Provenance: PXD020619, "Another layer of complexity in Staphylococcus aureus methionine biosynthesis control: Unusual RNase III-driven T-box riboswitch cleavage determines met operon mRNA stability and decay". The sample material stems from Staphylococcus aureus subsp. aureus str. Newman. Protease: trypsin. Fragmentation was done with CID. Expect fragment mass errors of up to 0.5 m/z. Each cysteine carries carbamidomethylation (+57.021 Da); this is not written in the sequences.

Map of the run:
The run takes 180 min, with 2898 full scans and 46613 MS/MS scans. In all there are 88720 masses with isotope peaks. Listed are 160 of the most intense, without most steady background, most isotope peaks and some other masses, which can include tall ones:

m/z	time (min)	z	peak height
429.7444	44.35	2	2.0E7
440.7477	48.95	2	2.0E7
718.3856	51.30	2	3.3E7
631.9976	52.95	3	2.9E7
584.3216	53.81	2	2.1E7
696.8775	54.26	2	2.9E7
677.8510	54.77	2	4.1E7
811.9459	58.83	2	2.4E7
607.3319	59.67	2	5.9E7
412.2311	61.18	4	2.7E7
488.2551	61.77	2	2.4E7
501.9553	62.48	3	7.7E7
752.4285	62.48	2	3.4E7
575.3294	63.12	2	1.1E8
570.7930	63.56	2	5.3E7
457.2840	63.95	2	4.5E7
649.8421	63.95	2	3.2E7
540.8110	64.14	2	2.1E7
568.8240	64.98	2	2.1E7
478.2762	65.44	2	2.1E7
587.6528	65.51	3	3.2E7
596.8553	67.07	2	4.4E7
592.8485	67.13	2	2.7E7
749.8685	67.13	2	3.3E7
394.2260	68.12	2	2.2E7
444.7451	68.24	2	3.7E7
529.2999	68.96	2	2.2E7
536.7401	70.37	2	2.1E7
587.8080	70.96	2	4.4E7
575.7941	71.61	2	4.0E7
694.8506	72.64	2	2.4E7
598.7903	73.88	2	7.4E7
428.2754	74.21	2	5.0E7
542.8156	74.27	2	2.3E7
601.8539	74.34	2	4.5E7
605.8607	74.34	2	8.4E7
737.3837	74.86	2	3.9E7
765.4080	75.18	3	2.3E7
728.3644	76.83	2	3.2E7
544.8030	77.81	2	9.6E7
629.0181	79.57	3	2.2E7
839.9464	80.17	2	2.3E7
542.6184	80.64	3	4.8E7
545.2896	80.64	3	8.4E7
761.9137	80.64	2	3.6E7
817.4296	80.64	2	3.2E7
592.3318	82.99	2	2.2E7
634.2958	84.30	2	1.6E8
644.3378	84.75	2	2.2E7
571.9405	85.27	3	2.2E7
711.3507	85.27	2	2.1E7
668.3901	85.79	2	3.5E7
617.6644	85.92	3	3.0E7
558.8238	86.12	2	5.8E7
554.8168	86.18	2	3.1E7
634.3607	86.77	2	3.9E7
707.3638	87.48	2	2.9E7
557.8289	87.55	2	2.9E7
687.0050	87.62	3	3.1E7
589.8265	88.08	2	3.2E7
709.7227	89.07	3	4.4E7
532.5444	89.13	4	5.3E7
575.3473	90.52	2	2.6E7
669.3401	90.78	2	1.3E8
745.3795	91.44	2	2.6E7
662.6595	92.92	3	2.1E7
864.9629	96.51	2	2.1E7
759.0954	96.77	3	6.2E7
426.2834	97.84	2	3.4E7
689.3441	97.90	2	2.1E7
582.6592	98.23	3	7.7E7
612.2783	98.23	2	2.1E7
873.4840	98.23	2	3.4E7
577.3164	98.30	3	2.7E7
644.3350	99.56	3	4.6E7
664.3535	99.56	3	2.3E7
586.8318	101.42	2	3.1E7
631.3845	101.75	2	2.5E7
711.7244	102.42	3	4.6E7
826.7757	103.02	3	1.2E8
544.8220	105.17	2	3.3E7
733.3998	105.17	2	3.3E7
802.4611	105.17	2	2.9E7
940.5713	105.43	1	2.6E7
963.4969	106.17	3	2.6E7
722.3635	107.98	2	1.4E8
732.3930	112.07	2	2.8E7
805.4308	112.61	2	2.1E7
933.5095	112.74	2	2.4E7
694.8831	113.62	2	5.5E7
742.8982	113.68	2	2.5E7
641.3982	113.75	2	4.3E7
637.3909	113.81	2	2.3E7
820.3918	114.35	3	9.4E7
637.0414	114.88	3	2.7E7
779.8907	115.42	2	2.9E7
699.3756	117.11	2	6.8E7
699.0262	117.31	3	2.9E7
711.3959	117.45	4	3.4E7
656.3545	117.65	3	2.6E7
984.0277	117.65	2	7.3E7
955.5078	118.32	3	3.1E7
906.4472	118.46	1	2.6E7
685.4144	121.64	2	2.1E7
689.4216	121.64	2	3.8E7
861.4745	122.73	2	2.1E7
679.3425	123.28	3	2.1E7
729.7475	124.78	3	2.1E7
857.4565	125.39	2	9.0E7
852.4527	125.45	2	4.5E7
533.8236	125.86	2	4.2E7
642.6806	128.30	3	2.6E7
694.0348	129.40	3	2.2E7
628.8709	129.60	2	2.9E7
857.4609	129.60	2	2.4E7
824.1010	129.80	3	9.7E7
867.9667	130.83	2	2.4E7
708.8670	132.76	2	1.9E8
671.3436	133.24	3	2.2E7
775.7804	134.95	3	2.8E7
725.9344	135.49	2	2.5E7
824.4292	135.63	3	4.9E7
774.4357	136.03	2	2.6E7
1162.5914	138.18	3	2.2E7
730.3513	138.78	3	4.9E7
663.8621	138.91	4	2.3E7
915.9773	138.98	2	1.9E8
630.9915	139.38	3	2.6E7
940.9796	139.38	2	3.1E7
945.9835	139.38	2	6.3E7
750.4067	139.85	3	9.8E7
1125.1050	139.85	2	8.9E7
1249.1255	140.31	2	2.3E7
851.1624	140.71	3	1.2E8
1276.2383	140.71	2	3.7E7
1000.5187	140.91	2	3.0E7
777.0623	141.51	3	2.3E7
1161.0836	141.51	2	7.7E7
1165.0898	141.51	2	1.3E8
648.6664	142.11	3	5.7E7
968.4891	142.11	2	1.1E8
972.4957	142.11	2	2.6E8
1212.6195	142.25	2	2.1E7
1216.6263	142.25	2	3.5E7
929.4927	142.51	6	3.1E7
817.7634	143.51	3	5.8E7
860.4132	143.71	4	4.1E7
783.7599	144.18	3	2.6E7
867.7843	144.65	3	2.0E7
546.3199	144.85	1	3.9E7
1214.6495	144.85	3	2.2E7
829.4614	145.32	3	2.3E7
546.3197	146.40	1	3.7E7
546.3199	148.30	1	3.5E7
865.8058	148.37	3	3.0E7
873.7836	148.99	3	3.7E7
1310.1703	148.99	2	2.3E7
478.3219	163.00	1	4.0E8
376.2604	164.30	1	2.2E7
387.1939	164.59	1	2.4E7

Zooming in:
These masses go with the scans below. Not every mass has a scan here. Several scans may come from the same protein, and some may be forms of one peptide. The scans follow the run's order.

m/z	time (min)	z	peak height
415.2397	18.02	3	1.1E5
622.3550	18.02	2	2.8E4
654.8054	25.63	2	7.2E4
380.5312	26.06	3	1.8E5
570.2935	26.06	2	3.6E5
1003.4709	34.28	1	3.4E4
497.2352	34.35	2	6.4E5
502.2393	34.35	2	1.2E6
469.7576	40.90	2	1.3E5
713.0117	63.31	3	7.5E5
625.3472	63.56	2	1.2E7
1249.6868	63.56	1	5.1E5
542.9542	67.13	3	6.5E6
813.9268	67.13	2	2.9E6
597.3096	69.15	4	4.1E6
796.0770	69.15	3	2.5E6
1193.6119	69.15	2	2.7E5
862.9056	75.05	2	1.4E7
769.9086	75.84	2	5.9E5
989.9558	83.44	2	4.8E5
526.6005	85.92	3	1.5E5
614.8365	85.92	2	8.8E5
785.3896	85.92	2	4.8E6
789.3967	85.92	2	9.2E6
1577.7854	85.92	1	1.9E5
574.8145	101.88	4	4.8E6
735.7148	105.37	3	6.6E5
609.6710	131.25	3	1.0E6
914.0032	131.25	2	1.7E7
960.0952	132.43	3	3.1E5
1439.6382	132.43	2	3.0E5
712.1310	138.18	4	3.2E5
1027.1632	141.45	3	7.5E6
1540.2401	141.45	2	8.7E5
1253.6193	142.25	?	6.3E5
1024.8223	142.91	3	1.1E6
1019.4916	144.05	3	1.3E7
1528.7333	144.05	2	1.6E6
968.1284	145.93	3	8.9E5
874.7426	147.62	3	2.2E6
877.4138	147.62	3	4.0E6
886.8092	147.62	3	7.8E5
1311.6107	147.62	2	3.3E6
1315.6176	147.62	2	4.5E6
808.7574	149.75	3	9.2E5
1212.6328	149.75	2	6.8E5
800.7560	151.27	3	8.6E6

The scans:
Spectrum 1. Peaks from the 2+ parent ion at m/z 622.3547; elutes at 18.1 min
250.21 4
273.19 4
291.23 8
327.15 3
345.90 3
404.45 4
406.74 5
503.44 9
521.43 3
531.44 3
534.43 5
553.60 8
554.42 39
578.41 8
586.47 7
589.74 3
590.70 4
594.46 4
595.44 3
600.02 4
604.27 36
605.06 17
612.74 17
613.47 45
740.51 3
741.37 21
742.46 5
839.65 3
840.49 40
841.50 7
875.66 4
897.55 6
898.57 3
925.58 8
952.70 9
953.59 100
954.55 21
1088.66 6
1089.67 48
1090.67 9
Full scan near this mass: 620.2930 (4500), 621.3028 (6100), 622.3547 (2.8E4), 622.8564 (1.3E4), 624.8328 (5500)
Labelled peaks: 291.23 is y2, 404.45 is y3, 503.44 is y4, 521.43 is y8²⁺, 594.46 is b5-H2O, 613.47 is precursor-H2O²⁺, 741.37 is b6, 742.46 is b6 iso1, 840.49 is b7, 841.50 is b7 iso1, 875.66 is y7, 925.58 is a8, 953.59 is b8, 954.55 is b8 iso1, 1089.67 is b9, 1090.67 is b9 iso1
Likeliest peptide: AMR[+10.0083]ENEVIK[+8.0142]K[+8.0142]
Confidence in the match: firm

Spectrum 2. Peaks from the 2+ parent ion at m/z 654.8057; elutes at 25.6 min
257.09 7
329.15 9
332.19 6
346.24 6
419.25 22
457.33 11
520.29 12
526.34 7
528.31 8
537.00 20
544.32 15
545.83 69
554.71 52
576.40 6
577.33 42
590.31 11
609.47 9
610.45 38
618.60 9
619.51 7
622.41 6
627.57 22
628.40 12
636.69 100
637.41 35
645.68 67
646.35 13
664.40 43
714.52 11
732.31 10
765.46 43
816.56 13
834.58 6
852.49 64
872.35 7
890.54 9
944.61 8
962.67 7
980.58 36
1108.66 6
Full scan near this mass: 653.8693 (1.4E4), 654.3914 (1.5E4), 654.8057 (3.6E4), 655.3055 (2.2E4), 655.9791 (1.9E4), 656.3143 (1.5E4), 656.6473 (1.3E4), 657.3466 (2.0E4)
Labelled peaks: 329.15 is b3, 332.19 is y2, 419.25 is y3, 457.33 is b4, 520.29 is y4, 526.34 is b5-H2O, 544.32 is b5, 554.71 is y10²⁺, 577.33 is y5, 645.68 is precursor-H2O²⁺, 664.40 is y6, 732.31 is b7, 765.46 is y7, 834.58 is y8-H2O, 852.49 is y8, 872.35 is b9-H2O, 890.54 is b9, 962.67 is y9-H2O, 980.58 is y9, 1108.66 is y10
Likeliest peptide: AEQQSTSGTSFR[+10.0083]
Confidence in the match: firm

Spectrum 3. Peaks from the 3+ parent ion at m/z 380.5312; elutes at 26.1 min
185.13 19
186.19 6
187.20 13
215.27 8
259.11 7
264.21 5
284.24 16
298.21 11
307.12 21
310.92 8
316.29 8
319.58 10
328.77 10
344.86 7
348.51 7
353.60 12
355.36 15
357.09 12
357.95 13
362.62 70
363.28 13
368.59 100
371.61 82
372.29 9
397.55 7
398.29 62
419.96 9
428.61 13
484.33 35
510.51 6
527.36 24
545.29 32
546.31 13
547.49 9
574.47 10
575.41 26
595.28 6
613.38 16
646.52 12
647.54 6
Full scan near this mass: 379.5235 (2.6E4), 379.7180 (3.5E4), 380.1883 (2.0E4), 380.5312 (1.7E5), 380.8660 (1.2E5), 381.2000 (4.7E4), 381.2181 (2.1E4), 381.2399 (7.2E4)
Labelled peaks: 185.13 is y1, 264.21 is y4²⁺, 284.24 is y2 or b2, 298.21 is b5-H2O²⁺, 307.12 is b5²⁺, 328.77 is y5²⁺, 355.36 is b3, 371.61 is b6²⁺, 398.29 is y3, 419.96 is b7-H2O²⁺ or y7-H2O²⁺, 428.61 is b7²⁺ or y7²⁺, 484.33 is b4, 527.36 is y4, 595.28 is b5-H2O, 613.38 is b5
Likeliest peptide: K[+8.0142]FAEEENVR[+10.0083]
Confidence in the match: firm

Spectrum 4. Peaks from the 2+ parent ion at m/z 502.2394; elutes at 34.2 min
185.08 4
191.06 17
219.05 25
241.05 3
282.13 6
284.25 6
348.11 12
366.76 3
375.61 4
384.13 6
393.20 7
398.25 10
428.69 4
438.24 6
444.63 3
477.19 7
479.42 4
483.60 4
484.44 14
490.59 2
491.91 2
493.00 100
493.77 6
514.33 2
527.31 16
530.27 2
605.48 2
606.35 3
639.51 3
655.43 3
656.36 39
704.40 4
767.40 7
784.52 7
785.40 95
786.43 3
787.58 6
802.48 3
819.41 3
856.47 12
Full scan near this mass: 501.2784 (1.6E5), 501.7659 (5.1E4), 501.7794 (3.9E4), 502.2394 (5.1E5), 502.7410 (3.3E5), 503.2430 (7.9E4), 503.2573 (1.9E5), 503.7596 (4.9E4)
Against scan 3, the neutral mass is about 136.11 Da lighter. The peaks in common include that scan's y1, y3 and y4. Shifted by that mass: that scan's b3 to 219.05 (b2 here), b4 to 348.11 (b3 here), b5 to 477.19 (b4 here).
Labelled peaks: 185.08 is y1, 191.06 is a2, 219.05 is b2, 284.25 is y2, 348.11 is b3, 393.20 is y6²⁺, 398.25 is y3, 428.69 is y7²⁺, 477.19 is b4, 493.00 is precursor-H2O²⁺, 527.31 is y4, 606.35 is b5, 656.36 is y5, 767.40 is y6-H2O, 785.40 is y6, 786.43 is y6 iso1, 819.41 is b7, 856.47 is y7
Likeliest peptide: FAEEENVR[+10.0083]
Confidence in the match: firm

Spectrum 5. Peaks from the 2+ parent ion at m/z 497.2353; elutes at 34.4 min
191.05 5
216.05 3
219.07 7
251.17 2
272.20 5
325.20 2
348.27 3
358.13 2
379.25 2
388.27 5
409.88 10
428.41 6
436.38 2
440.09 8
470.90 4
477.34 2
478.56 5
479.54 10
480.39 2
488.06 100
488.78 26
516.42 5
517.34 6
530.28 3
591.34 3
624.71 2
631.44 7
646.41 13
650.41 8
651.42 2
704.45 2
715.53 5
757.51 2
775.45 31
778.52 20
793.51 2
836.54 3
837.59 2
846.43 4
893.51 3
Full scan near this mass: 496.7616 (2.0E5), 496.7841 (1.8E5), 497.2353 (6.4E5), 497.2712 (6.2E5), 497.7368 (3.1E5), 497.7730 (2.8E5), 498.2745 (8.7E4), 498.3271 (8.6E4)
Relative to scan 4, the neutral mass is about 10.01 Da lighter. Shared peaks include scan 4's b2, b3 and b4. Moved by the same mass: that scan's y3 to 388.27, y4 to 517.34, y5 to 646.41, y6 to 775.45, y7 to 846.43.
Labelled peaks: 219.07 is b2, 348.27 is b3, 388.27 is y3, 477.34 is b4, 488.06 is precursor-H2O²⁺, 517.34 is y4, 646.41 is y5, 757.51 is y6-H2O, 775.45 is y6, 846.43 is y7
Likeliest peptide: FAEEENVR
Confidence in the match: firm

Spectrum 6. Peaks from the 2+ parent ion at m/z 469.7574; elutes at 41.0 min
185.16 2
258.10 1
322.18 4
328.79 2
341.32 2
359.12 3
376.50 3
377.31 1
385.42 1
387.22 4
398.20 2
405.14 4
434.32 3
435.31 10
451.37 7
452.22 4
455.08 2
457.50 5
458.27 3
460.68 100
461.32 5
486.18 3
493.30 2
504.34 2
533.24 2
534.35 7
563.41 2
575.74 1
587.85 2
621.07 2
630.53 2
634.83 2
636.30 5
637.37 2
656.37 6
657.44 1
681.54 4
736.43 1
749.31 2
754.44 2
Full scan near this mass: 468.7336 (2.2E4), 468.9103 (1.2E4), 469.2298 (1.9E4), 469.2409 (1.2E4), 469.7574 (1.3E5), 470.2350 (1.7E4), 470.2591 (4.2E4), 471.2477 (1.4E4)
Labelled peaks: 185.16 is y1, 322.18 is y2, 387.22 is b4-H2O, 405.14 is b4, 435.31 is y3, 460.68 is precursor-H2O²⁺, 486.18 is b5-H2O, 534.35 is y4, 681.54 is y5, 754.44 is b7
Likeliest peptide: EGAFVIHR[+10.0083]
Confidence in the match: firm

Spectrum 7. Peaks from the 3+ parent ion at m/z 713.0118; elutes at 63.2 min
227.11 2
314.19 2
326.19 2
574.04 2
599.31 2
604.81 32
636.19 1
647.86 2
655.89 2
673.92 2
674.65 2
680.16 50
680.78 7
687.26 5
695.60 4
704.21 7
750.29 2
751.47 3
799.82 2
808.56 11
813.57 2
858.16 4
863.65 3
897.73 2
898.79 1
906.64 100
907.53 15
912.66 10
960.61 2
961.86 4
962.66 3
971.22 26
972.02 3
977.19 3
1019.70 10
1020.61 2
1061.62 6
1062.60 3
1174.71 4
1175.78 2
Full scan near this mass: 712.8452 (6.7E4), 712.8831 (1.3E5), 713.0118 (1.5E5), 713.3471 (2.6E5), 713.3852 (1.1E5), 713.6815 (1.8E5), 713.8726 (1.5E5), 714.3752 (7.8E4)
Labelled peaks: 314.19 is y2, 326.19 is b3, 574.04 is y8²⁺, 604.81 is y14³⁺, 680.16 is y16³⁺, 687.26 is y10²⁺, 751.47 is y11²⁺, 808.56 is y12²⁺, 858.16 is y13²⁺, 906.64 is y14²⁺, 912.66 is b15²⁺, 961.86 is y15-H2O²⁺, 971.22 is y15²⁺, 977.19 is b16²⁺, 1019.70 is y16²⁺
Likeliest peptide: VPEPVNQNIYEMNR[+10.0083]EER[+10.0083]
Confidence in the match: firm

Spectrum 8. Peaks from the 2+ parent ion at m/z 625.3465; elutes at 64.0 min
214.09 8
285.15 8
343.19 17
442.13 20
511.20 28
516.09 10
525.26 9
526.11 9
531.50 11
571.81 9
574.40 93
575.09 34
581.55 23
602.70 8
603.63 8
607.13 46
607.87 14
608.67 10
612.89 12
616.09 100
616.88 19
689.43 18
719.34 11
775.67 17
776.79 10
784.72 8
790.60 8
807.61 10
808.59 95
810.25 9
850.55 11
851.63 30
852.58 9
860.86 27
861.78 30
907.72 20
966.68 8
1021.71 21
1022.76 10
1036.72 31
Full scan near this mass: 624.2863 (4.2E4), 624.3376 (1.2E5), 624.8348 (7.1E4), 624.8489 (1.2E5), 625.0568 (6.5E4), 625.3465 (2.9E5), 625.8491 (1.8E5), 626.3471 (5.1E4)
Labelled peaks: 214.09 is b2, 343.19 is b3, 442.13 is b4, 525.26 is y4, 616.09 is precursor-H2O²⁺, 790.60 is y7-H2O, 808.59 is y7, 907.72 is y8, 966.68 is b9, 1036.72 is y9
Likeliest peptide: NVEVPVSQLEK[+8.0142]
Confidence in the match: firm

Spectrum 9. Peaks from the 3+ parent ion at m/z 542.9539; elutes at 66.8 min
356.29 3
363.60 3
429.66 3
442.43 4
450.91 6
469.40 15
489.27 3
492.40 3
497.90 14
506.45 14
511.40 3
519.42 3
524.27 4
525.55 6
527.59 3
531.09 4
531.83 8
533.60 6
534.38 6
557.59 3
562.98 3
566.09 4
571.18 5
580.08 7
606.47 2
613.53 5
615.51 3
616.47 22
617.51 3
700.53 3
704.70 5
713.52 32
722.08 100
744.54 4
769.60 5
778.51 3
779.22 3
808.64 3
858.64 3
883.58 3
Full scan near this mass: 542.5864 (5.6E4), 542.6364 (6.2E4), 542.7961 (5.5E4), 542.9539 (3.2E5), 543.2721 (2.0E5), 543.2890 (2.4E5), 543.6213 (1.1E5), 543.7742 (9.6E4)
Labelled peaks: 442.43 is b8²⁺, 469.40 is y4, 506.45 is b9²⁺, 511.40 is y8²⁺, 606.47 is b6, 616.47 is y5, 617.51 is y5 iso1, 722.08 is y12²⁺, 744.54 is y6, 778.51 is y13²⁺, 858.64 is y7, 883.58 is b8
Likeliest peptide: ALGNHIYNQFINSK[+8.0142]
Confidence in the match: firm

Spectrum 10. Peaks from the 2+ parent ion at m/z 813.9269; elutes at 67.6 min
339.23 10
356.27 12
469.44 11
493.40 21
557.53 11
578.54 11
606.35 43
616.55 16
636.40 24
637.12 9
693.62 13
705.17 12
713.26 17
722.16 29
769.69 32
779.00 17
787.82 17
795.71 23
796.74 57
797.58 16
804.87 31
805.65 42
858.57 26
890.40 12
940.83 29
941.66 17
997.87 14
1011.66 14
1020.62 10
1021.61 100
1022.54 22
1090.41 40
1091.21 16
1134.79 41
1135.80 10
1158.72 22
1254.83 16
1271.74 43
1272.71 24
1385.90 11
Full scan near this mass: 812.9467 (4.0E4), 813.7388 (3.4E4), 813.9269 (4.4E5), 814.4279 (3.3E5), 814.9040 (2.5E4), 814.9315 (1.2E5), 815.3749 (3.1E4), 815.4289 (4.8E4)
Same neutral mass as scan 9, in a different charge state. Recurring here: scan 9's b6, y4, y5, y7 and y12²⁺.
Labelled peaks: 339.23 is b4-NH3 or y3-NH3, 356.27 is y3 or b4, 469.44 is y4, 493.40 is b5, 578.54 is a6, 606.35 is b6, 616.55 is y5, 636.40 is y10²⁺ or b11²⁺, 693.62 is y11²⁺ or b12²⁺, 722.16 is y12²⁺, 769.69 is y13-H2O²⁺ or b7, 804.87 is precursor-H2O²⁺, 858.57 is y7, 1011.66 is b9, 1021.61 is y8, 1022.54 is y8 iso1, 1134.79 is y9, 1135.80 is y9 iso1, 1158.72 is b10, 1254.83 is b11-NH3 or y10-NH3, 1271.74 is y10, 1272.71 is y10 iso1, 1385.90 is y11 or b12
Likeliest peptide: ALGNHIYNQFINSK[+8.0142]
Confidence in the match: firm

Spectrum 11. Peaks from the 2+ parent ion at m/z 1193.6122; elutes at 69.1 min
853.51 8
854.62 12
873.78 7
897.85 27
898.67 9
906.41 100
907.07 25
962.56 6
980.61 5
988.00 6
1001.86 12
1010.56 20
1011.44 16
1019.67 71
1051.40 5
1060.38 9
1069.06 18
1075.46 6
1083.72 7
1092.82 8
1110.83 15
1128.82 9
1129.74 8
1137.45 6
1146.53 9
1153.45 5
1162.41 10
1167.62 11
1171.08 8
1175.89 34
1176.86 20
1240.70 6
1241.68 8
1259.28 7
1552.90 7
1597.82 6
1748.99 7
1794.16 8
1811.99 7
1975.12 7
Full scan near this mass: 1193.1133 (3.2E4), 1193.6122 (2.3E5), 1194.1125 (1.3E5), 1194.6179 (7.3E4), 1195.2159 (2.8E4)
Labelled peaks: 854.62 is y6, 906.41 is y14²⁺, 1010.56 is y16-H2O²⁺, 1019.67 is y16²⁺, 1069.06 is y17²⁺, 1146.53 is y8, 1240.70 is b11, 1241.68 is y9-H2O, 1597.82 is y12-H2O, 1811.99 is y14
Likeliest peptide: LK[+8.0142]VPEPVNQNIYEMNR[+10.0083]EER[+10.0083]
Confidence in the match: good

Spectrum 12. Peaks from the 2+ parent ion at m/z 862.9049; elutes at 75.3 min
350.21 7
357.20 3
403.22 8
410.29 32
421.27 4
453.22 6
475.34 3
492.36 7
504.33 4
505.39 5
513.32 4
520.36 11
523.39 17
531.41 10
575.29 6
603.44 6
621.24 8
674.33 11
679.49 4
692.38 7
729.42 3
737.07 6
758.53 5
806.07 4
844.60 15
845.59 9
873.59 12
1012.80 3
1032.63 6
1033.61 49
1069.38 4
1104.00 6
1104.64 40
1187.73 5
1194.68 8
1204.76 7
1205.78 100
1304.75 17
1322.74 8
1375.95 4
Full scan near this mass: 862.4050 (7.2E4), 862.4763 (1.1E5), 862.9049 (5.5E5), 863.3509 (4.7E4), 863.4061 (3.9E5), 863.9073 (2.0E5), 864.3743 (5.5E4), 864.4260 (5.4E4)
Labelled peaks: 350.21 is b3, 403.22 is b4-H2O, 421.27 is b4, 492.36 is a5, 513.32 is y4-H2O, 520.36 is b5, 531.41 is y4, 621.24 is b6, 674.33 is b7-H2O, 679.49 is y12-H2O²⁺, 692.38 is b7, 737.07 is y13-H2O²⁺, 758.53 is y6, 873.59 is y7, 1033.61 is y8, 1104.64 is y9, 1187.73 is y10-H2O, 1194.68 is b11, 1205.78 is y10, 1304.75 is y11, 1322.74 is b12
Likeliest peptide: YADAVTACDNIQTFK[+8.0142]
Confidence in the match: firm

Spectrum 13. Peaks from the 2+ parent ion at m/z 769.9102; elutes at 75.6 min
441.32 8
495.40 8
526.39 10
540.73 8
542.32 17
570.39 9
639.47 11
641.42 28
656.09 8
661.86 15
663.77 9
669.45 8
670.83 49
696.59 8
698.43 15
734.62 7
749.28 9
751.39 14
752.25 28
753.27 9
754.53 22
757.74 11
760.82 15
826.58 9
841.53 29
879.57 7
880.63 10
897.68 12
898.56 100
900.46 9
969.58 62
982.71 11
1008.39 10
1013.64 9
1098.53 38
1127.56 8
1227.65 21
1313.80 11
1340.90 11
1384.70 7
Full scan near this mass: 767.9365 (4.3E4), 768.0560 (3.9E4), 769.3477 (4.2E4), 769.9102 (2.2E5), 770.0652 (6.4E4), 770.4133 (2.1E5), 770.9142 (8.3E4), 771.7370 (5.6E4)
Labelled peaks: 441.32 is b4, 526.39 is y5, 542.32 is a5, 570.39 is b5, 639.47 is y6, 641.42 is b6, 670.83 is y13²⁺, 698.43 is b7, 754.53 is y7, 760.82 is precursor-H2O²⁺, 841.53 is y8, 880.63 is y9-H2O, 898.56 is y9, 900.46 is b9, 969.58 is y10, 1013.64 is b10, 1098.53 is y11, 1127.56 is b11, 1227.65 is y12, 1313.80 is b13, 1340.90 is y13, 1384.70 is b14
Likeliest peptide: VVLEEAGSDLNSVAK[+8.0142]
Confidence in the match: firm

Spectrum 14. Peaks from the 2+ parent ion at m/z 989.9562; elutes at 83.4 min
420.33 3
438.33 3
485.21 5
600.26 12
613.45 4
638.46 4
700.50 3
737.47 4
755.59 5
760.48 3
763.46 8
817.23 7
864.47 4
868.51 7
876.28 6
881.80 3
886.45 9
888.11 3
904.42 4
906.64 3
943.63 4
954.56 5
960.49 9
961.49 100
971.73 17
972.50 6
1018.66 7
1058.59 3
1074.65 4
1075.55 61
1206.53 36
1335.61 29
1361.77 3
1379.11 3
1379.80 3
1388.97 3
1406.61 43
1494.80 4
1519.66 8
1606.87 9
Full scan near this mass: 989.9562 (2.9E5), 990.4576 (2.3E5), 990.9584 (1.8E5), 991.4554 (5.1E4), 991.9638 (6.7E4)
Labelled peaks: 485.21 is y4, 600.26 is y5, 755.59 is b8-H2O, 760.48 is y13²⁺, 763.46 is y6, 864.47 is y7, 886.45 is b9-H2O, 888.11 is y16-H2O²⁺, 904.42 is b9, 961.49 is y8, 1018.66 is b10, 1058.59 is y9-NH3, 1075.55 is y9, 1206.53 is y10, 1335.61 is y11, 1361.77 is b13-H2O, 1379.80 is b13, 1406.61 is y12, 1494.80 is b14, 1519.66 is y13, 1606.87 is y14
Likeliest peptide: VSSVSIAEMNPTYDADNR[+10.0083]
Confidence in the match: firm

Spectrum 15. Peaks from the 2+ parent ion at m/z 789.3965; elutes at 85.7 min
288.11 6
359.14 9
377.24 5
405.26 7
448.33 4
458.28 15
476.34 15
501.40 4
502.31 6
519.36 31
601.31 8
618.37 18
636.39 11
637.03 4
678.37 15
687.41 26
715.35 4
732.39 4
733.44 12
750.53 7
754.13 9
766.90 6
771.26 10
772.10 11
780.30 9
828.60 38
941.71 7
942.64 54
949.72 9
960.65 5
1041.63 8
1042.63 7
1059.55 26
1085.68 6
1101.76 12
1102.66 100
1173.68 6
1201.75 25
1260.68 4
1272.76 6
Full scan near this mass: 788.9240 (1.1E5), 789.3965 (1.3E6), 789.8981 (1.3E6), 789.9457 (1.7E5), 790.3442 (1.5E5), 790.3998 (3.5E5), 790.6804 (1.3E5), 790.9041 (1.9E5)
Labelled peaks: 288.11 is b3-H2O, 359.14 is b4-H2O, 377.24 is b4, 405.26 is y3, 448.33 is a5, 458.28 is b5-H2O, 476.34 is b5, 501.40 is y4-H2O, 502.31 is y4-NH3, 519.36 is y4, 618.37 is b6-H2O or y5, 636.39 is b6, 637.03 is y11²⁺, 678.37 is y12-H2O²⁺, 687.41 is y12²⁺, 732.39 is b7-H2O, 733.44 is b7-NH3, 750.53 is b7, 780.30 is precursor-H2O²⁺, 828.60 is y7, 942.64 is y8, 960.65 is b9, 1041.63 is b10-H2O, 1059.55 is b10, 1085.68 is y9-NH3, 1102.66 is y9, 1173.68 is b11, 1201.75 is y10, 1260.68 is b12, 1272.76 is y11
Likeliest peptide: GFTAVCNPLVNSYK[+8.0142]
Confidence in the match: firm

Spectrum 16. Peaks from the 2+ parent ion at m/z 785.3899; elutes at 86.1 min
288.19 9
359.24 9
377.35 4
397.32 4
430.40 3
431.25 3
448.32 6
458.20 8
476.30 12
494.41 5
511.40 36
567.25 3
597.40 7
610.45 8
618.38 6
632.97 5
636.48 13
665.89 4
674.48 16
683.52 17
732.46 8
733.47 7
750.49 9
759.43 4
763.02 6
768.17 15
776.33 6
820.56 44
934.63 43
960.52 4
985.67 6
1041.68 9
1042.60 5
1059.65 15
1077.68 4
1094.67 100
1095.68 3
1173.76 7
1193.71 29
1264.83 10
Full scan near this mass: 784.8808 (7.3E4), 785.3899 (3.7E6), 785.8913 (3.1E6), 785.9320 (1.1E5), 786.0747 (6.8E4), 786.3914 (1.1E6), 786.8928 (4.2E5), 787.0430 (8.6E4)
Relative to scan 15, the neutral mass is about 8.01 Da lighter. The peaks in common include scan 15's b4, b5, b6, b7, b9, b10 and b11. Moved by the same mass: that scan's y3 to 397.32, y4 to 511.40, y7 to 820.56, y8 to 934.63, y9 to 1094.67.
Labelled peaks: 288.19 is b3-H2O, 359.24 is b4-H2O, 377.35 is b4, 397.32 is y3, 448.32 is a5, 476.30 is b5, 494.41 is y4-NH3, 511.40 is y4, 597.40 is y10²⁺, 610.45 is y5, 618.38 is b6-H2O, 632.97 is y11²⁺, 636.48 is b6, 674.48 is y12-H2O²⁺, 683.52 is y12²⁺, 732.46 is b7-H2O, 750.49 is b7, 820.56 is y7, 934.63 is y8, 960.52 is b9, 1041.68 is b10-H2O, 1059.65 is b10, 1077.68 is y9-NH3, 1094.67 is y9, 1095.68 is y9 iso1, 1173.76 is b11, 1193.71 is y10, 1264.83 is y11
Likeliest peptide: GFTAVCNPLVNSYK
Confidence in the match: firm

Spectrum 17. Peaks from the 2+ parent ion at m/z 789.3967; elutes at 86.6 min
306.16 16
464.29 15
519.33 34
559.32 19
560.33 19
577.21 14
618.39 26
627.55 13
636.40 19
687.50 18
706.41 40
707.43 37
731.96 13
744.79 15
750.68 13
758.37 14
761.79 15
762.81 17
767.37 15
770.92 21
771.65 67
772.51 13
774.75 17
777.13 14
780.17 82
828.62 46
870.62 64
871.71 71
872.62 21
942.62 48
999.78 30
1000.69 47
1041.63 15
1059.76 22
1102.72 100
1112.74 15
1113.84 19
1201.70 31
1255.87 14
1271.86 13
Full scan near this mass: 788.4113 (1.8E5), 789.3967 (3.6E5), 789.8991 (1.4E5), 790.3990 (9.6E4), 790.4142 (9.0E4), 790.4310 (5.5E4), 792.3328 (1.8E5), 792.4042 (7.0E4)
Same precursor as scan 15. Recurring here: scan 15's b6, b10, y4, y7, y8, y9, y10 and y12²⁺.
Labelled peaks: 306.16 is b3, 519.33 is y4, 618.39 is y5 or b6-H2O, 636.40 is b6, 687.50 is y12²⁺, 780.17 is precursor-H2O²⁺, 828.62 is y7, 942.62 is y8, 1041.63 is b10-H2O, 1059.76 is b10, 1102.72 is y9, 1201.70 is y10
Likeliest peptide: GFTAVCNPLVNSYK[+8.0142]
Confidence in the match: firm

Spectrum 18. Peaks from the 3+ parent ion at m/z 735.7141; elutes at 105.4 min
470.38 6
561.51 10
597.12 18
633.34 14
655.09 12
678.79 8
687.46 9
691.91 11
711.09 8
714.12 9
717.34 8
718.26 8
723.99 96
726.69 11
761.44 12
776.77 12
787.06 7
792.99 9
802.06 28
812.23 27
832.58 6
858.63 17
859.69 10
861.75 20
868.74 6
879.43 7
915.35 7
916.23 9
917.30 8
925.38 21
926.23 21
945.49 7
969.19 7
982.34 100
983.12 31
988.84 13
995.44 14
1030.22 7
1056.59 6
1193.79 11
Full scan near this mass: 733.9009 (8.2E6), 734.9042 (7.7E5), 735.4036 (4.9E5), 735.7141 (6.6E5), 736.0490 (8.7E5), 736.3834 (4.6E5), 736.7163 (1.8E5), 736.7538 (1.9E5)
Labelled peaks: 470.38 is y4, 561.51 is b11-H2O²⁺, 633.34 is y5, 687.46 is b13²⁺, 714.12 is b14-H2O²⁺, 717.34 is b7, 761.44 is y6, 787.06 is b15²⁺, 792.99 is y15-H2O²⁺, 802.06 is y15²⁺, 832.58 is y7, 858.63 is y16²⁺, 868.74 is b16²⁺, 915.35 is y17²⁺, 916.23 is b17-H2O²⁺, 925.38 is b17²⁺, 988.84 is y18²⁺, 995.44 is y8, 1030.22 is y19-H2O²⁺
Likeliest peptide: QTFLLGGGHDIAYAQYLATR[+10.0083]
Confidence in the match: firm

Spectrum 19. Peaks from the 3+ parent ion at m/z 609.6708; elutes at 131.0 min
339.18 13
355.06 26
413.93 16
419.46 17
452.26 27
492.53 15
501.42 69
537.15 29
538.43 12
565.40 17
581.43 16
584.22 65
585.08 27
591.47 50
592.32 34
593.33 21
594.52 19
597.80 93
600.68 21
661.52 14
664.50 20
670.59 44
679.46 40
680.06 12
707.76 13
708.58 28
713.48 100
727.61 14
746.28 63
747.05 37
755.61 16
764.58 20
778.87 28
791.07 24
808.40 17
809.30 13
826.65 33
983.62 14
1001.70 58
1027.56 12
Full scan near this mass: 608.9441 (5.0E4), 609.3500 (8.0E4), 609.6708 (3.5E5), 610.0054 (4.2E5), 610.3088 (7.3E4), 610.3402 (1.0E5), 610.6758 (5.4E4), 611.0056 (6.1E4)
Labelled peaks: 339.18 is y3 or b4-H2O, 413.93 is b8²⁺, 452.26 is b5-H2O, 492.53 is y9-H2O²⁺, 501.42 is y9²⁺, 581.43 is b6-NH3, 679.46 is y12²⁺, 713.48 is b7, 764.58 is y14²⁺, 826.65 is b8, 1001.70 is y9
Likeliest peptide: EAVGIQDLPSTLYTALK[+8.0142]
Confidence in the match: good

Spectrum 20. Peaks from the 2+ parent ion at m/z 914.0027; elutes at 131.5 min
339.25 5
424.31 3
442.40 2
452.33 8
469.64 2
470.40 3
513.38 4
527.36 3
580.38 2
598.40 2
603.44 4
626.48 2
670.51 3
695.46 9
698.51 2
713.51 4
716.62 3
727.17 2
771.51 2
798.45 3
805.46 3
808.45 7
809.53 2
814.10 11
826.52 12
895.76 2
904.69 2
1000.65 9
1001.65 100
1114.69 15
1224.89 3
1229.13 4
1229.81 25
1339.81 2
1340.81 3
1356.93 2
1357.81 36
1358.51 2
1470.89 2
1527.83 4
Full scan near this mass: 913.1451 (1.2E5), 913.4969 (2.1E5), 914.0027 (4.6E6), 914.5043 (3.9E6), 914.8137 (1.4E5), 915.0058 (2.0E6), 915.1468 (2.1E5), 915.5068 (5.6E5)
The same neutral mass as scan 19, at another charge. Shared peaks include that scan's b7, b8 and y9.
Labelled peaks: 442.40 is a5, 452.33 is b5-H2O, 470.40 is b5, 580.38 is b6-H2O, 598.40 is b6, 603.44 is y5, 695.46 is b7-H2O, 698.51 is y6-H2O, 713.51 is b7, 716.62 is y6, 798.45 is a8, 808.45 is b8-H2O, 814.10 is y15²⁺, 826.52 is b8, 904.69 is y8, 1001.65 is y9, 1114.69 is y10, 1224.89 is b12, 1229.81 is y11, 1339.81 is y12-H2O, 1340.81 is y12-NH3, 1357.81 is y12, 1527.83 is y14
Likeliest peptide: EAVGIQDLPSTLYTALK[+8.0142]
Confidence in the match: firm

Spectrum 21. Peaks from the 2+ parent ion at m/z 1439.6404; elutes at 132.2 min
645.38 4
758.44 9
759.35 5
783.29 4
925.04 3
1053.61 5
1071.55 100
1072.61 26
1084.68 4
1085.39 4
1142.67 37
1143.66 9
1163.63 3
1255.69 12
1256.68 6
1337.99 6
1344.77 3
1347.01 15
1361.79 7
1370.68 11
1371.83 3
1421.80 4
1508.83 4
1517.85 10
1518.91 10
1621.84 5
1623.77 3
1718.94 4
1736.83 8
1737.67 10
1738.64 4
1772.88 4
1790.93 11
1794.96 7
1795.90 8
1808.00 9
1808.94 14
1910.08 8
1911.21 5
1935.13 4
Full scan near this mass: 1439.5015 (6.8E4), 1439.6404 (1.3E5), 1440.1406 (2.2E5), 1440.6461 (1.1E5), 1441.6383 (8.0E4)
Labelled peaks: 645.38 is y5, 758.44 is y6, 759.35 is y6 iso1, 1053.61 is y9-H2O, 1071.55 is y9, 1072.61 is y9 iso1, 1084.68 is b10, 1142.67 is y10, 1143.66 is y10 iso1, 1255.69 is y11, 1256.68 is y11 iso1, 1344.77 is b13-NH3, 1347.01 is y24²⁺, 1361.79 is b13, 1370.68 is y12, 1371.83 is y12 iso1, 1508.83 is b14, 1517.85 is y13, 1518.91 is y13 iso1, 1623.77 is b15, 1718.94 is b16-H2O, 1736.83 is b16, 1737.67 is y15, 1738.64 is y15 iso1, 1790.93 is b17-NH3, 1794.96 is y16, 1795.90 is y16 iso1, 1808.00 is b17, 1910.08 is y17, 1911.21 is y17 iso1
Likeliest peptide: GEPTLELNDDGGYFDLAPTDLGENCR[+10.0083]
Confidence in the match: good

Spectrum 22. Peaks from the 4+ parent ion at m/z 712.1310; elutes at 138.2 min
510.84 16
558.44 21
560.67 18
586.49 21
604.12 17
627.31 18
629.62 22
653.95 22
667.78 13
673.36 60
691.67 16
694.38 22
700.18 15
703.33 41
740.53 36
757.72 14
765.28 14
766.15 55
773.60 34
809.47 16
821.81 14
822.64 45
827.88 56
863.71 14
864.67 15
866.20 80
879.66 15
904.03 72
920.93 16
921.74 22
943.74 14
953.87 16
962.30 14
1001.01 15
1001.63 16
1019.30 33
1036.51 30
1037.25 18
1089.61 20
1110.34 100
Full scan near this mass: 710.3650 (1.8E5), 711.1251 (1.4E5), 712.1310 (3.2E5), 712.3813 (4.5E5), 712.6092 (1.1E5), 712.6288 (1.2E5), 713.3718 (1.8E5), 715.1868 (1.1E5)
Labelled peaks: 558.44 is y4, 627.31 is b5, 629.62 is y16³⁺, 653.95 is y11²⁺, 673.36 is y5, 691.67 is y18³⁺, 740.53 is y19³⁺, 766.15 is y13²⁺, 773.60 is y20³⁺, 809.47 is y6, 822.64 is y14²⁺, 827.88 is y21³⁺, 863.71 is b15²⁺, 866.20 is y22³⁺, 904.03 is y23³⁺, 943.74 is y16²⁺, 1001.01 is y17²⁺, 1019.30 is b18²⁺, 1036.51 is y18²⁺, 1089.61 is b9, 1110.34 is y19²⁺
Likeliest peptide: K[+8.0142]IDYVFADELLSHVSPTIK[+8.0142]DMIER[+10.0083]
Confidence in the match: firm

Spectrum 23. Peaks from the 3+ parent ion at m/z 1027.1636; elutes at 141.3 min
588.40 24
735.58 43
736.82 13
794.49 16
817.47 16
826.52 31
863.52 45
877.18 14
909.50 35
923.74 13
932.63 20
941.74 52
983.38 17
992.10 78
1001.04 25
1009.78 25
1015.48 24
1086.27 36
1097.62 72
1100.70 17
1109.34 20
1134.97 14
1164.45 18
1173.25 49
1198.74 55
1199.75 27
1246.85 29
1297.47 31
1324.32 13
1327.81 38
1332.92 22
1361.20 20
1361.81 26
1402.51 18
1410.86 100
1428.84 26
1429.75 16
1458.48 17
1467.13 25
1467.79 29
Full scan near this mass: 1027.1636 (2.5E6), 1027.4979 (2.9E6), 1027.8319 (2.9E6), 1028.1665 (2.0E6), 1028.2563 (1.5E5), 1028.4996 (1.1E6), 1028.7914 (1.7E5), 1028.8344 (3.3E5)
Labelled peaks: 588.40 is y6, 735.58 is y7, 794.49 is b7, 817.47 is b15-H2O²⁺, 826.52 is b15²⁺, 863.52 is y8, 877.18 is b16²⁺, 909.50 is b8, 932.63 is b17-H2O²⁺, 941.74 is b17²⁺, 992.10 is b18²⁺, 1086.27 is y20²⁺, 1097.62 is y10, 1109.34 is b20²⁺, 1173.25 is b21²⁺, 1198.74 is y11, 1199.75 is y11 iso1, 1246.85 is b22²⁺, 1297.47 is b23²⁺, 1327.81 is y12, 1332.92 is b24²⁺, 1361.20 is b25²⁺, 1410.86 is b26²⁺, 1428.84 is y13, 1429.75 is y13 iso1, 1458.48 is b27-H2O²⁺, 1467.13 is b27²⁺
Likeliest peptide: GKENAFFDPNTEMGLTETAYQFTAGVLK
Confidence in the match: firm

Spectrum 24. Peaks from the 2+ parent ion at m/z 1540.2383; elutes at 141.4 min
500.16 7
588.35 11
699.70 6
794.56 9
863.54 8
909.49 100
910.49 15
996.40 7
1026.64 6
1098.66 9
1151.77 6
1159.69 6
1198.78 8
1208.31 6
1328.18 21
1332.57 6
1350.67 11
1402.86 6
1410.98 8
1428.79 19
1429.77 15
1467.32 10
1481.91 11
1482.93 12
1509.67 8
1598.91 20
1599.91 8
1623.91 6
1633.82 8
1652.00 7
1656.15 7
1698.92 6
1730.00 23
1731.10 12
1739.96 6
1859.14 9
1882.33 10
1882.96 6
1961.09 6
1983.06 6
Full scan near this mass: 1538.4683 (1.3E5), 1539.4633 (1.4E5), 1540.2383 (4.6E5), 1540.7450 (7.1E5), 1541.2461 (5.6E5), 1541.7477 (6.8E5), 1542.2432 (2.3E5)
The same neutral mass as scan 23, at another charge and at about the same time. Shared peaks include scan 23's b7, b8, b27²⁺, y6, y8, y11 and y13.
Labelled peaks: 500.16 is b5, 588.35 is y6, 794.56 is b7, 863.54 is y8, 909.49 is b8, 910.49 is b8 iso1, 1026.64 is y9, 1198.78 is y11, 1208.31 is y22-H2O²⁺, 1332.57 is b12-H2O, 1350.67 is b12, 1428.79 is y13, 1429.77 is y13 iso1, 1467.32 is b27²⁺, 1481.91 is b13, 1482.93 is b13 iso1, 1598.91 is y15, 1599.91 is y15 iso1, 1623.91 is a15, 1633.82 is b15-H2O, 1652.00 is b15, 1730.00 is y16, 1731.10 is y16 iso1, 1859.14 is y17, 1983.06 is b18
Likeliest peptide: GKENAFFDPNTEMGLTETAYQFTAGVLK
Confidence in the match: firm

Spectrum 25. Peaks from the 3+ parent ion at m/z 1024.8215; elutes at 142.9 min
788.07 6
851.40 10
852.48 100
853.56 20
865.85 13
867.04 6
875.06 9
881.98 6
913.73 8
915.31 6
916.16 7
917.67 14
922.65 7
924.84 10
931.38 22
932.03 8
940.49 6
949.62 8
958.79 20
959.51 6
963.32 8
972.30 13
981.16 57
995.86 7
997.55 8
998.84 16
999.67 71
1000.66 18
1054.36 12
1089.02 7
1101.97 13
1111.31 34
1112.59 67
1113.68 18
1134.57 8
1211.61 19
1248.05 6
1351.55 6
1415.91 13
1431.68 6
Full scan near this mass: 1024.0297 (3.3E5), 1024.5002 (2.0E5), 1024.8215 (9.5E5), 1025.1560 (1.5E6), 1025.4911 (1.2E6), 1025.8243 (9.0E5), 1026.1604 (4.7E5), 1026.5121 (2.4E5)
Labelled peaks: 788.07 is b13²⁺, 852.48 is y8, 853.56 is y8 iso1, 922.65 is b15-H2O²⁺, 931.38 is b15²⁺, 981.16 is b16²⁺, 997.55 is b8, 999.67 is y9, 1000.66 is y9 iso1, 1101.97 is b18-H2O²⁺, 1111.31 is b18²⁺, 1112.59 is y10, 1113.68 is y10 iso1, 1134.57 is b9, 1211.61 is y11, 1351.55 is y23²⁺, 1415.91 is y24²⁺
Likeliest peptide: IEESDM[+15.9949]YLHPDLDTWVIFPWTAGQGK[+8.0142]
Confidence in the match: good

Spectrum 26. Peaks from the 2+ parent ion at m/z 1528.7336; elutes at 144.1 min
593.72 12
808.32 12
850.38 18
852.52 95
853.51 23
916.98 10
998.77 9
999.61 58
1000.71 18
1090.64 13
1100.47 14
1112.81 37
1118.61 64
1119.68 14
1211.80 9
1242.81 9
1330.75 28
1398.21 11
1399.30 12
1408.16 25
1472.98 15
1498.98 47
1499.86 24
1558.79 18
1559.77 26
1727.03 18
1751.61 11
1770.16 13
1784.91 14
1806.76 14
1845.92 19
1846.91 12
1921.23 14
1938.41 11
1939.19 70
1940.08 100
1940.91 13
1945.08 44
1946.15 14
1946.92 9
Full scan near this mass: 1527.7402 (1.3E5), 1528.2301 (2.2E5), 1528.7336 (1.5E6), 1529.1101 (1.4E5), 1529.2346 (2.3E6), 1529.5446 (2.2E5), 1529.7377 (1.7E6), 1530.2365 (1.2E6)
Relative to scan 25, the neutral mass is about 15.99 Da lighter. Shared peaks include that scan's y8, y9, y10 and y11. Moved by the same mass: that scan's b9 to 1118.61.
Labelled peaks: 850.38 is b7-H2O, 852.52 is y8, 853.51 is y8 iso1, 999.61 is y9, 1000.71 is y9 iso1, 1090.64 is a9, 1100.47 is b9-H2O, 1112.81 is y10, 1118.61 is b9, 1119.68 is b9 iso1, 1211.80 is y11, 1330.75 is b11, 1498.98 is y13, 1499.86 is y13 iso1, 1558.79 is b13, 1727.03 is y15, 1845.92 is b15, 1846.91 is b15 iso1, 1939.19 is y17, 1940.08 is y17 iso1, 1945.08 is b16, 1946.15 is b16 iso1
Likeliest peptide: IEESDMYLHPDLDTWVIFPWTAGQGK[+8.0142]
Confidence in the match: good

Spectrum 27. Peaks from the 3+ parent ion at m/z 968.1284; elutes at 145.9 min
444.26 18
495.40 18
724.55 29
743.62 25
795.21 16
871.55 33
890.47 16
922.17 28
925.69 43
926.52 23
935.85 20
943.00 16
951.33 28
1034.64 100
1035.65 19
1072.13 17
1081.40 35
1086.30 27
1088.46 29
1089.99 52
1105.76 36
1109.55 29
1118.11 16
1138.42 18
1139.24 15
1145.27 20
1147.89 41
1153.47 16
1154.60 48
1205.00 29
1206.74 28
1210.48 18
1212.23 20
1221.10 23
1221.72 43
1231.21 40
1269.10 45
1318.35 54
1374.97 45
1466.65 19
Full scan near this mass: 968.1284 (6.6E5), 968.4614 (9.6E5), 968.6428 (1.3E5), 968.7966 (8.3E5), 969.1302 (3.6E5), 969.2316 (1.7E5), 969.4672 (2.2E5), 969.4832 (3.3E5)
Labelled peaks: 444.26 is b4-H2O, 495.40 is y5, 724.55 is b6, 743.62 is y7, 795.21 is y15-H2O²⁺, 871.55 is y8, 890.47 is b16-H2O²⁺, 1034.64 is y9, 1035.65 is y9 iso1, 1089.99 is y20²⁺, 1105.76 is y10, 1145.27 is b20-H2O²⁺, 1147.89 is y21²⁺, 1205.00 is b21²⁺, 1206.74 is y11, 1212.23 is y22-H2O²⁺, 1221.10 is y22²⁺, 1231.21 is b22-H2O²⁺, 1318.35 is b24²⁺, 1374.97 is b25²⁺, 1466.65 is b13
Likeliest peptide: ENAFFDPNTEMGLTETAYQFTAGVLK[+8.0142]
Confidence in the match: good

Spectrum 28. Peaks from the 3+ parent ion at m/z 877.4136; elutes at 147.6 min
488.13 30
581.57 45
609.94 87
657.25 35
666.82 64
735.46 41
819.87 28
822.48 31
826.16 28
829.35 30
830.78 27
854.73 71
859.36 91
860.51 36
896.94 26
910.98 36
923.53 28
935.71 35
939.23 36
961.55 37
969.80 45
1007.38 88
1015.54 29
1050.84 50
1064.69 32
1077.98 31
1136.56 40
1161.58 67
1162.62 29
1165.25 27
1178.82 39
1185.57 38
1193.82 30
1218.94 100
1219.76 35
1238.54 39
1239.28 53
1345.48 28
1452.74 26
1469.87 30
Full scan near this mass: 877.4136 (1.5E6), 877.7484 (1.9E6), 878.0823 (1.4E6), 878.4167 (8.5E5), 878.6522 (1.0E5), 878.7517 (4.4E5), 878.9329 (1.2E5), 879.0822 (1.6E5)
Labelled peaks: 581.57 is y9²⁺, 609.94 is y10²⁺, 666.82 is y11²⁺, 735.46 is b13²⁺, 822.48 is b7, 854.73 is y14²⁺, 896.94 is b16²⁺, 923.53 is b8, 935.71 is y7, 961.55 is b17²⁺, 1007.38 is y17²⁺, 1064.69 is y8, 1161.58 is y9, 1162.62 is y9 iso1, 1165.25 is b20²⁺, 1185.57 is b10 or y20²⁺, 1218.94 is y10, 1219.76 is y10 iso1, 1238.54 is b21²⁺, 1452.74 is b13-NH3, 1469.87 is b13
Likeliest peptide: EMEDLGFTDFNLGPEPEFFLFK[+8.0142]
Confidence in the match: good

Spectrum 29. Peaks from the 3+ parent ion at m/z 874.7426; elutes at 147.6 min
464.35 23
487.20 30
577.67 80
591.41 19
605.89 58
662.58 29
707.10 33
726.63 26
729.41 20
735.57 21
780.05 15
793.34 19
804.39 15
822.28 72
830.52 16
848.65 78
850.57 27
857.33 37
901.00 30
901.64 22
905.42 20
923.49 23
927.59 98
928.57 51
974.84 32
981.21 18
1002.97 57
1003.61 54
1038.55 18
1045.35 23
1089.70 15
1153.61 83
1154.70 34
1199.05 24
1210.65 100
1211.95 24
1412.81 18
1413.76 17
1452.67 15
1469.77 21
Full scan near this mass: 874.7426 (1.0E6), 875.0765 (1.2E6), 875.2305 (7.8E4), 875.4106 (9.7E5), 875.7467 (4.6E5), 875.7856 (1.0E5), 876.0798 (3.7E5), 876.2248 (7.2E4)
Against scan 28, this peptide measures about 8.01 Da lighter. The peaks in common include scan 28's b7, b8, b13 and b13²⁺. Moved by the same mass, divided by the ion's charge: that scan's y7 to 927.59, y9 to 1153.61, y9²⁺ to 577.67, y10 to 1210.65, y10²⁺ to 605.89.
Labelled peaks: 464.35 is y7²⁺, 487.20 is b4-H2O, 577.67 is y9²⁺, 605.89 is y10²⁺, 662.58 is y11²⁺, 707.10 is b12²⁺, 726.63 is b13-H2O²⁺, 735.57 is b13²⁺, 793.34 is y13²⁺, 804.39 is b7-H2O, 822.28 is b7, 830.52 is y6, 848.65 is b15²⁺, 850.57 is y14²⁺, 901.00 is y15²⁺, 905.42 is b8-H2O, 923.49 is b8, 927.59 is y7, 928.57 is y7 iso1, 974.84 is y16²⁺, 1002.97 is y17²⁺, 1038.55 is b9 or y8-H2O, 1153.61 is y9, 1154.70 is y9 iso1, 1210.65 is y10, 1412.81 is b12, 1413.76 is b12 iso1, 1452.67 is b13-NH3, 1469.77 is b13
Likeliest peptide: EMEDLGFTDFNLGPEPEFFLFK
Confidence in the match: good

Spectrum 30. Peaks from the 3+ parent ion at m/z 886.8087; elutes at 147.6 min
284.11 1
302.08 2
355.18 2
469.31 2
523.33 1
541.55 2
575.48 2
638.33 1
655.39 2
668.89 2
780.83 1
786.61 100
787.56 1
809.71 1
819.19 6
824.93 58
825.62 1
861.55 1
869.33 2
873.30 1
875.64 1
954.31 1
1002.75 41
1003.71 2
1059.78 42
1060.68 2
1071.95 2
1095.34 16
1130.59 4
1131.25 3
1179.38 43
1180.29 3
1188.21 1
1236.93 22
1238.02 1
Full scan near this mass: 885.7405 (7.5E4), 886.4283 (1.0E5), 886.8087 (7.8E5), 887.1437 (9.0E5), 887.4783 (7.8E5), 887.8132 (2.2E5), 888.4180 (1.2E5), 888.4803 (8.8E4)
Labelled peaks: 786.61 is y23³⁺, 824.93 is y24³⁺, 1002.75 is y19²⁺, 1059.78 is y20²⁺, 1060.68 is y10, 1095.34 is y21²⁺, 1130.59 is y22²⁺, 1179.38 is y23²⁺, 1236.93 is y24²⁺
Likeliest peptide: SVDPAANPYMALAAILEAGLDGIK[+8.0142]NK[+8.0142]
Confidence in the match: good

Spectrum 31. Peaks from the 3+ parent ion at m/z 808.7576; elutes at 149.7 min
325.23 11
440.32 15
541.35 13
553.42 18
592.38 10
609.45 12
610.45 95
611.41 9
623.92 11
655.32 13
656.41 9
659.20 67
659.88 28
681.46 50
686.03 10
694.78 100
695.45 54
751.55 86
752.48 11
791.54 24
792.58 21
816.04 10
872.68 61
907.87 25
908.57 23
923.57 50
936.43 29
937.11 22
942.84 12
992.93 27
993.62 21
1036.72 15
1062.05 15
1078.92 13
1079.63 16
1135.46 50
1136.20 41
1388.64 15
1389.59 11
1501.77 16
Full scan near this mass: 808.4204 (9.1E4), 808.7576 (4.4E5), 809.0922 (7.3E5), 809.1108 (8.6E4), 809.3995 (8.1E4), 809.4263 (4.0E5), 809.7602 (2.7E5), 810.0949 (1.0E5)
Labelled peaks: 325.23 is y3, 440.32 is y4, 541.35 is b6, 553.42 is y5, 592.38 is y6-H2O, 610.45 is y6, 611.41 is y6 iso1, 623.92 is b12²⁺, 655.32 is b7, 659.20 is b13²⁺, 681.46 is y7, 686.03 is b14-H2O²⁺, 694.78 is b14²⁺, 751.55 is b15²⁺, 872.68 is b17²⁺, 907.87 is b18²⁺, 923.57 is y9, 936.43 is b19²⁺, 942.84 is y18²⁺, 992.93 is b20²⁺, 1036.72 is y10, 1062.05 is y21²⁺, 1078.92 is b22²⁺, 1135.46 is b23²⁺, 1388.64 is b14, 1389.59 is b14 iso1, 1501.77 is b15
Likeliest peptide: SVDPAANPYM[+15.9949]ALAAILEAGLDGIK[+8.0142]
Confidence in the match: good

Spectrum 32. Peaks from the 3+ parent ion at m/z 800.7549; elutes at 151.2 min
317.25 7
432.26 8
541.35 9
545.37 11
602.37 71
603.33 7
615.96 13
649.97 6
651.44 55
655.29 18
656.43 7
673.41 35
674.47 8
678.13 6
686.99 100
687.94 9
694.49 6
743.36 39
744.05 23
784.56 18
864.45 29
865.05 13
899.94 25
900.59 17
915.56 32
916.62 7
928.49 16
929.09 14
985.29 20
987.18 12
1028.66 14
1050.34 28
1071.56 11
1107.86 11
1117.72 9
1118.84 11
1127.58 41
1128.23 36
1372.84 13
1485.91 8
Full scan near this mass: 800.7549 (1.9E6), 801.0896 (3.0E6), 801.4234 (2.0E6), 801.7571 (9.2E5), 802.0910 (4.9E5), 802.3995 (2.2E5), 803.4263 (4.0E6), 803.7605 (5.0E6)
Compared with scan 31, the neutral mass is about 24.01 Da lighter. The peaks in common include scan 31's b6 and b7. Shifted by that mass, divided by the ion's charge: scan 31's y21²⁺ to 1050.34.
Labelled peaks: 317.25 is y3, 432.26 is y4, 541.35 is b6, 545.37 is y5, 602.37 is y6, 603.33 is y6 iso1, 615.96 is b12²⁺, 651.44 is b13²⁺, 655.29 is b7, 673.41 is y7, 674.47 is y7 iso1, 686.99 is b14²⁺, 743.36 is b15²⁺ or y15²⁺, 864.45 is b17²⁺, 899.94 is b18²⁺, 915.56 is y9, 916.62 is y9 iso1, 928.49 is b19²⁺, 985.29 is b20²⁺, 1028.66 is y10, 1050.34 is y21²⁺, 1107.86 is y22²⁺, 1118.84 is b23-H2O²⁺, 1127.58 is b23²⁺, 1372.84 is b14, 1485.91 is y15
Likeliest peptide: SVDPAANPYMALAAILEAGLDGIK
Confidence in the match: firm

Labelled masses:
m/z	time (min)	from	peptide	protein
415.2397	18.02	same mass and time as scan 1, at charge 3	AMR[+10.0083]ENEVIK[+8.0142]K[+8.0142]	glnA
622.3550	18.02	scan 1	AMR[+10.0083]ENEVIK[+8.0142]K[+8.0142]	glnA
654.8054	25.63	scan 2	AEQQSTSGTSFR[+10.0083]	hutG
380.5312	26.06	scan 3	K[+8.0142]FAEEENVR[+10.0083]	glnA
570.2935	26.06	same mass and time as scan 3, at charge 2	K[+8.0142]FAEEENVR[+10.0083]	glnA
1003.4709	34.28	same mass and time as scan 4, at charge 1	FAEEENVR[+10.0083]	glnA
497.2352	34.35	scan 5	FAEEENVR	glnA
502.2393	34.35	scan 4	FAEEENVR[+10.0083]	glnA
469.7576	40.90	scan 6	EGAFVIHR[+10.0083]	Acetyltransferase, GNAT family protein (A0A0H3KGF0)
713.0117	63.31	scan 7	VPEPVNQNIYEMNR[+10.0083]EER[+10.0083]	glnA
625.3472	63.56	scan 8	NVEVPVSQLEK[+8.0142]	glnA
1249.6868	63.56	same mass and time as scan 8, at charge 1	NVEVPVSQLEK[+8.0142]	glnA
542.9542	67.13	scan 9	ALGNHIYNQFINSK[+8.0142]	glnA
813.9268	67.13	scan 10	ALGNHIYNQFINSK[+8.0142]	glnA
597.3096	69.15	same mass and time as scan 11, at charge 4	LK[+8.0142]VPEPVNQNIYEMNR[+10.0083]EER[+10.0083]	glnA
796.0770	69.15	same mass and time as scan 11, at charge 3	LK[+8.0142]VPEPVNQNIYEMNR[+10.0083]EER[+10.0083]	glnA
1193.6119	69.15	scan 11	LK[+8.0142]VPEPVNQNIYEMNR[+10.0083]EER[+10.0083]	glnA
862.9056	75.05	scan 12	YADAVTACDNIQTFK[+8.0142]	glnA
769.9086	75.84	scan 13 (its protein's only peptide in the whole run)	VVLEEAGSDLNSVAK[+8.0142]	Uncharacterized protein (A0A0H3K748) (rests on one peptide)
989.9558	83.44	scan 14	VSSVSIAEMNPTYDADNR[+10.0083]	hutG
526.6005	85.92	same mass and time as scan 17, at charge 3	GFTAVCNPLVNSYK[+8.0142]	glnA
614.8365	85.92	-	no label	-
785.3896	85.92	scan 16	GFTAVCNPLVNSYK	glnA
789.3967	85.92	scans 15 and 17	GFTAVCNPLVNSYK[+8.0142]	glnA
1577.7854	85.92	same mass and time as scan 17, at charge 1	GFTAVCNPLVNSYK[+8.0142]	glnA
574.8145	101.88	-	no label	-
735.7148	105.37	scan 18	QTFLLGGGHDIAYAQYLATR[+10.0083]	hutG
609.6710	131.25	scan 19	EAVGIQDLPSTLYTALK[+8.0142]	glnA
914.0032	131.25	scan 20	EAVGIQDLPSTLYTALK[+8.0142]	glnA
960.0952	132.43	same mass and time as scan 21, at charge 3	GEPTLELNDDGGYFDLAPTDLGENCR[+10.0083]	glnA
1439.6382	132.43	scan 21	GEPTLELNDDGGYFDLAPTDLGENCR[+10.0083]	glnA
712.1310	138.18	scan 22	K[+8.0142]IDYVFADELLSHVSPTIK[+8.0142]DMIER[+10.0083]	hutG
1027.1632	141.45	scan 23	GKENAFFDPNTEMGLTETAYQFTAGVLK	glnA
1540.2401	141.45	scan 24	GKENAFFDPNTEMGLTETAYQFTAGVLK	glnA
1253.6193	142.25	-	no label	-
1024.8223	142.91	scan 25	IEESDM[+15.9949]YLHPDLDTWVIFPWTAGQGK[+8.0142]	glnA
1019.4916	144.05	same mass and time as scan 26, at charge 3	IEESDMYLHPDLDTWVIFPWTAGQGK[+8.0142]	glnA
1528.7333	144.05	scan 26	IEESDMYLHPDLDTWVIFPWTAGQGK[+8.0142]	glnA
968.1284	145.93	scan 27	ENAFFDPNTEMGLTETAYQFTAGVLK[+8.0142]	glnA
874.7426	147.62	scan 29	EMEDLGFTDFNLGPEPEFFLFK	glnA
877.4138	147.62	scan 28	EMEDLGFTDFNLGPEPEFFLFK[+8.0142]	glnA
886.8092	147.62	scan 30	SVDPAANPYMALAAILEAGLDGIK[+8.0142]NK[+8.0142]	glnA
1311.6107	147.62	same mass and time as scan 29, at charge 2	EMEDLGFTDFNLGPEPEFFLFK	glnA
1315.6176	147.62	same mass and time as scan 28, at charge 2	EMEDLGFTDFNLGPEPEFFLFK[+8.0142]	glnA
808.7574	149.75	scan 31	SVDPAANPYM[+15.9949]ALAAILEAGLDGIK[+8.0142]	glnA
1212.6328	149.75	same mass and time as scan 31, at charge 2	SVDPAANPYM[+15.9949]ALAAILEAGLDGIK[+8.0142]	glnA
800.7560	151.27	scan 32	SVDPAANPYMALAAILEAGLDGIK	glnA

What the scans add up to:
- Scans 1, 3, 4, 5, 7, 8, 9, 10, 11, 12, 15, 16, 17, 19, 20, 21, 23, 24, 25, 26, 27, 28, 29, 30, 31 and 32: 17 peptides of Glutamine synthetase (glnA, P0A040). These scans cover residues 13-21, 36-46, 65-90, 120-141, 146-171, 203-217, 255-282, 286-299 and 338-423 of its 446 residues.
- Scans 2, 14, 18 and 22: 4 peptides of Formimidoylglutamase (hutG, A6QJH5). These scans cover residues 122-141, 162-173, 206-229 and 280-297 of its 311 residues.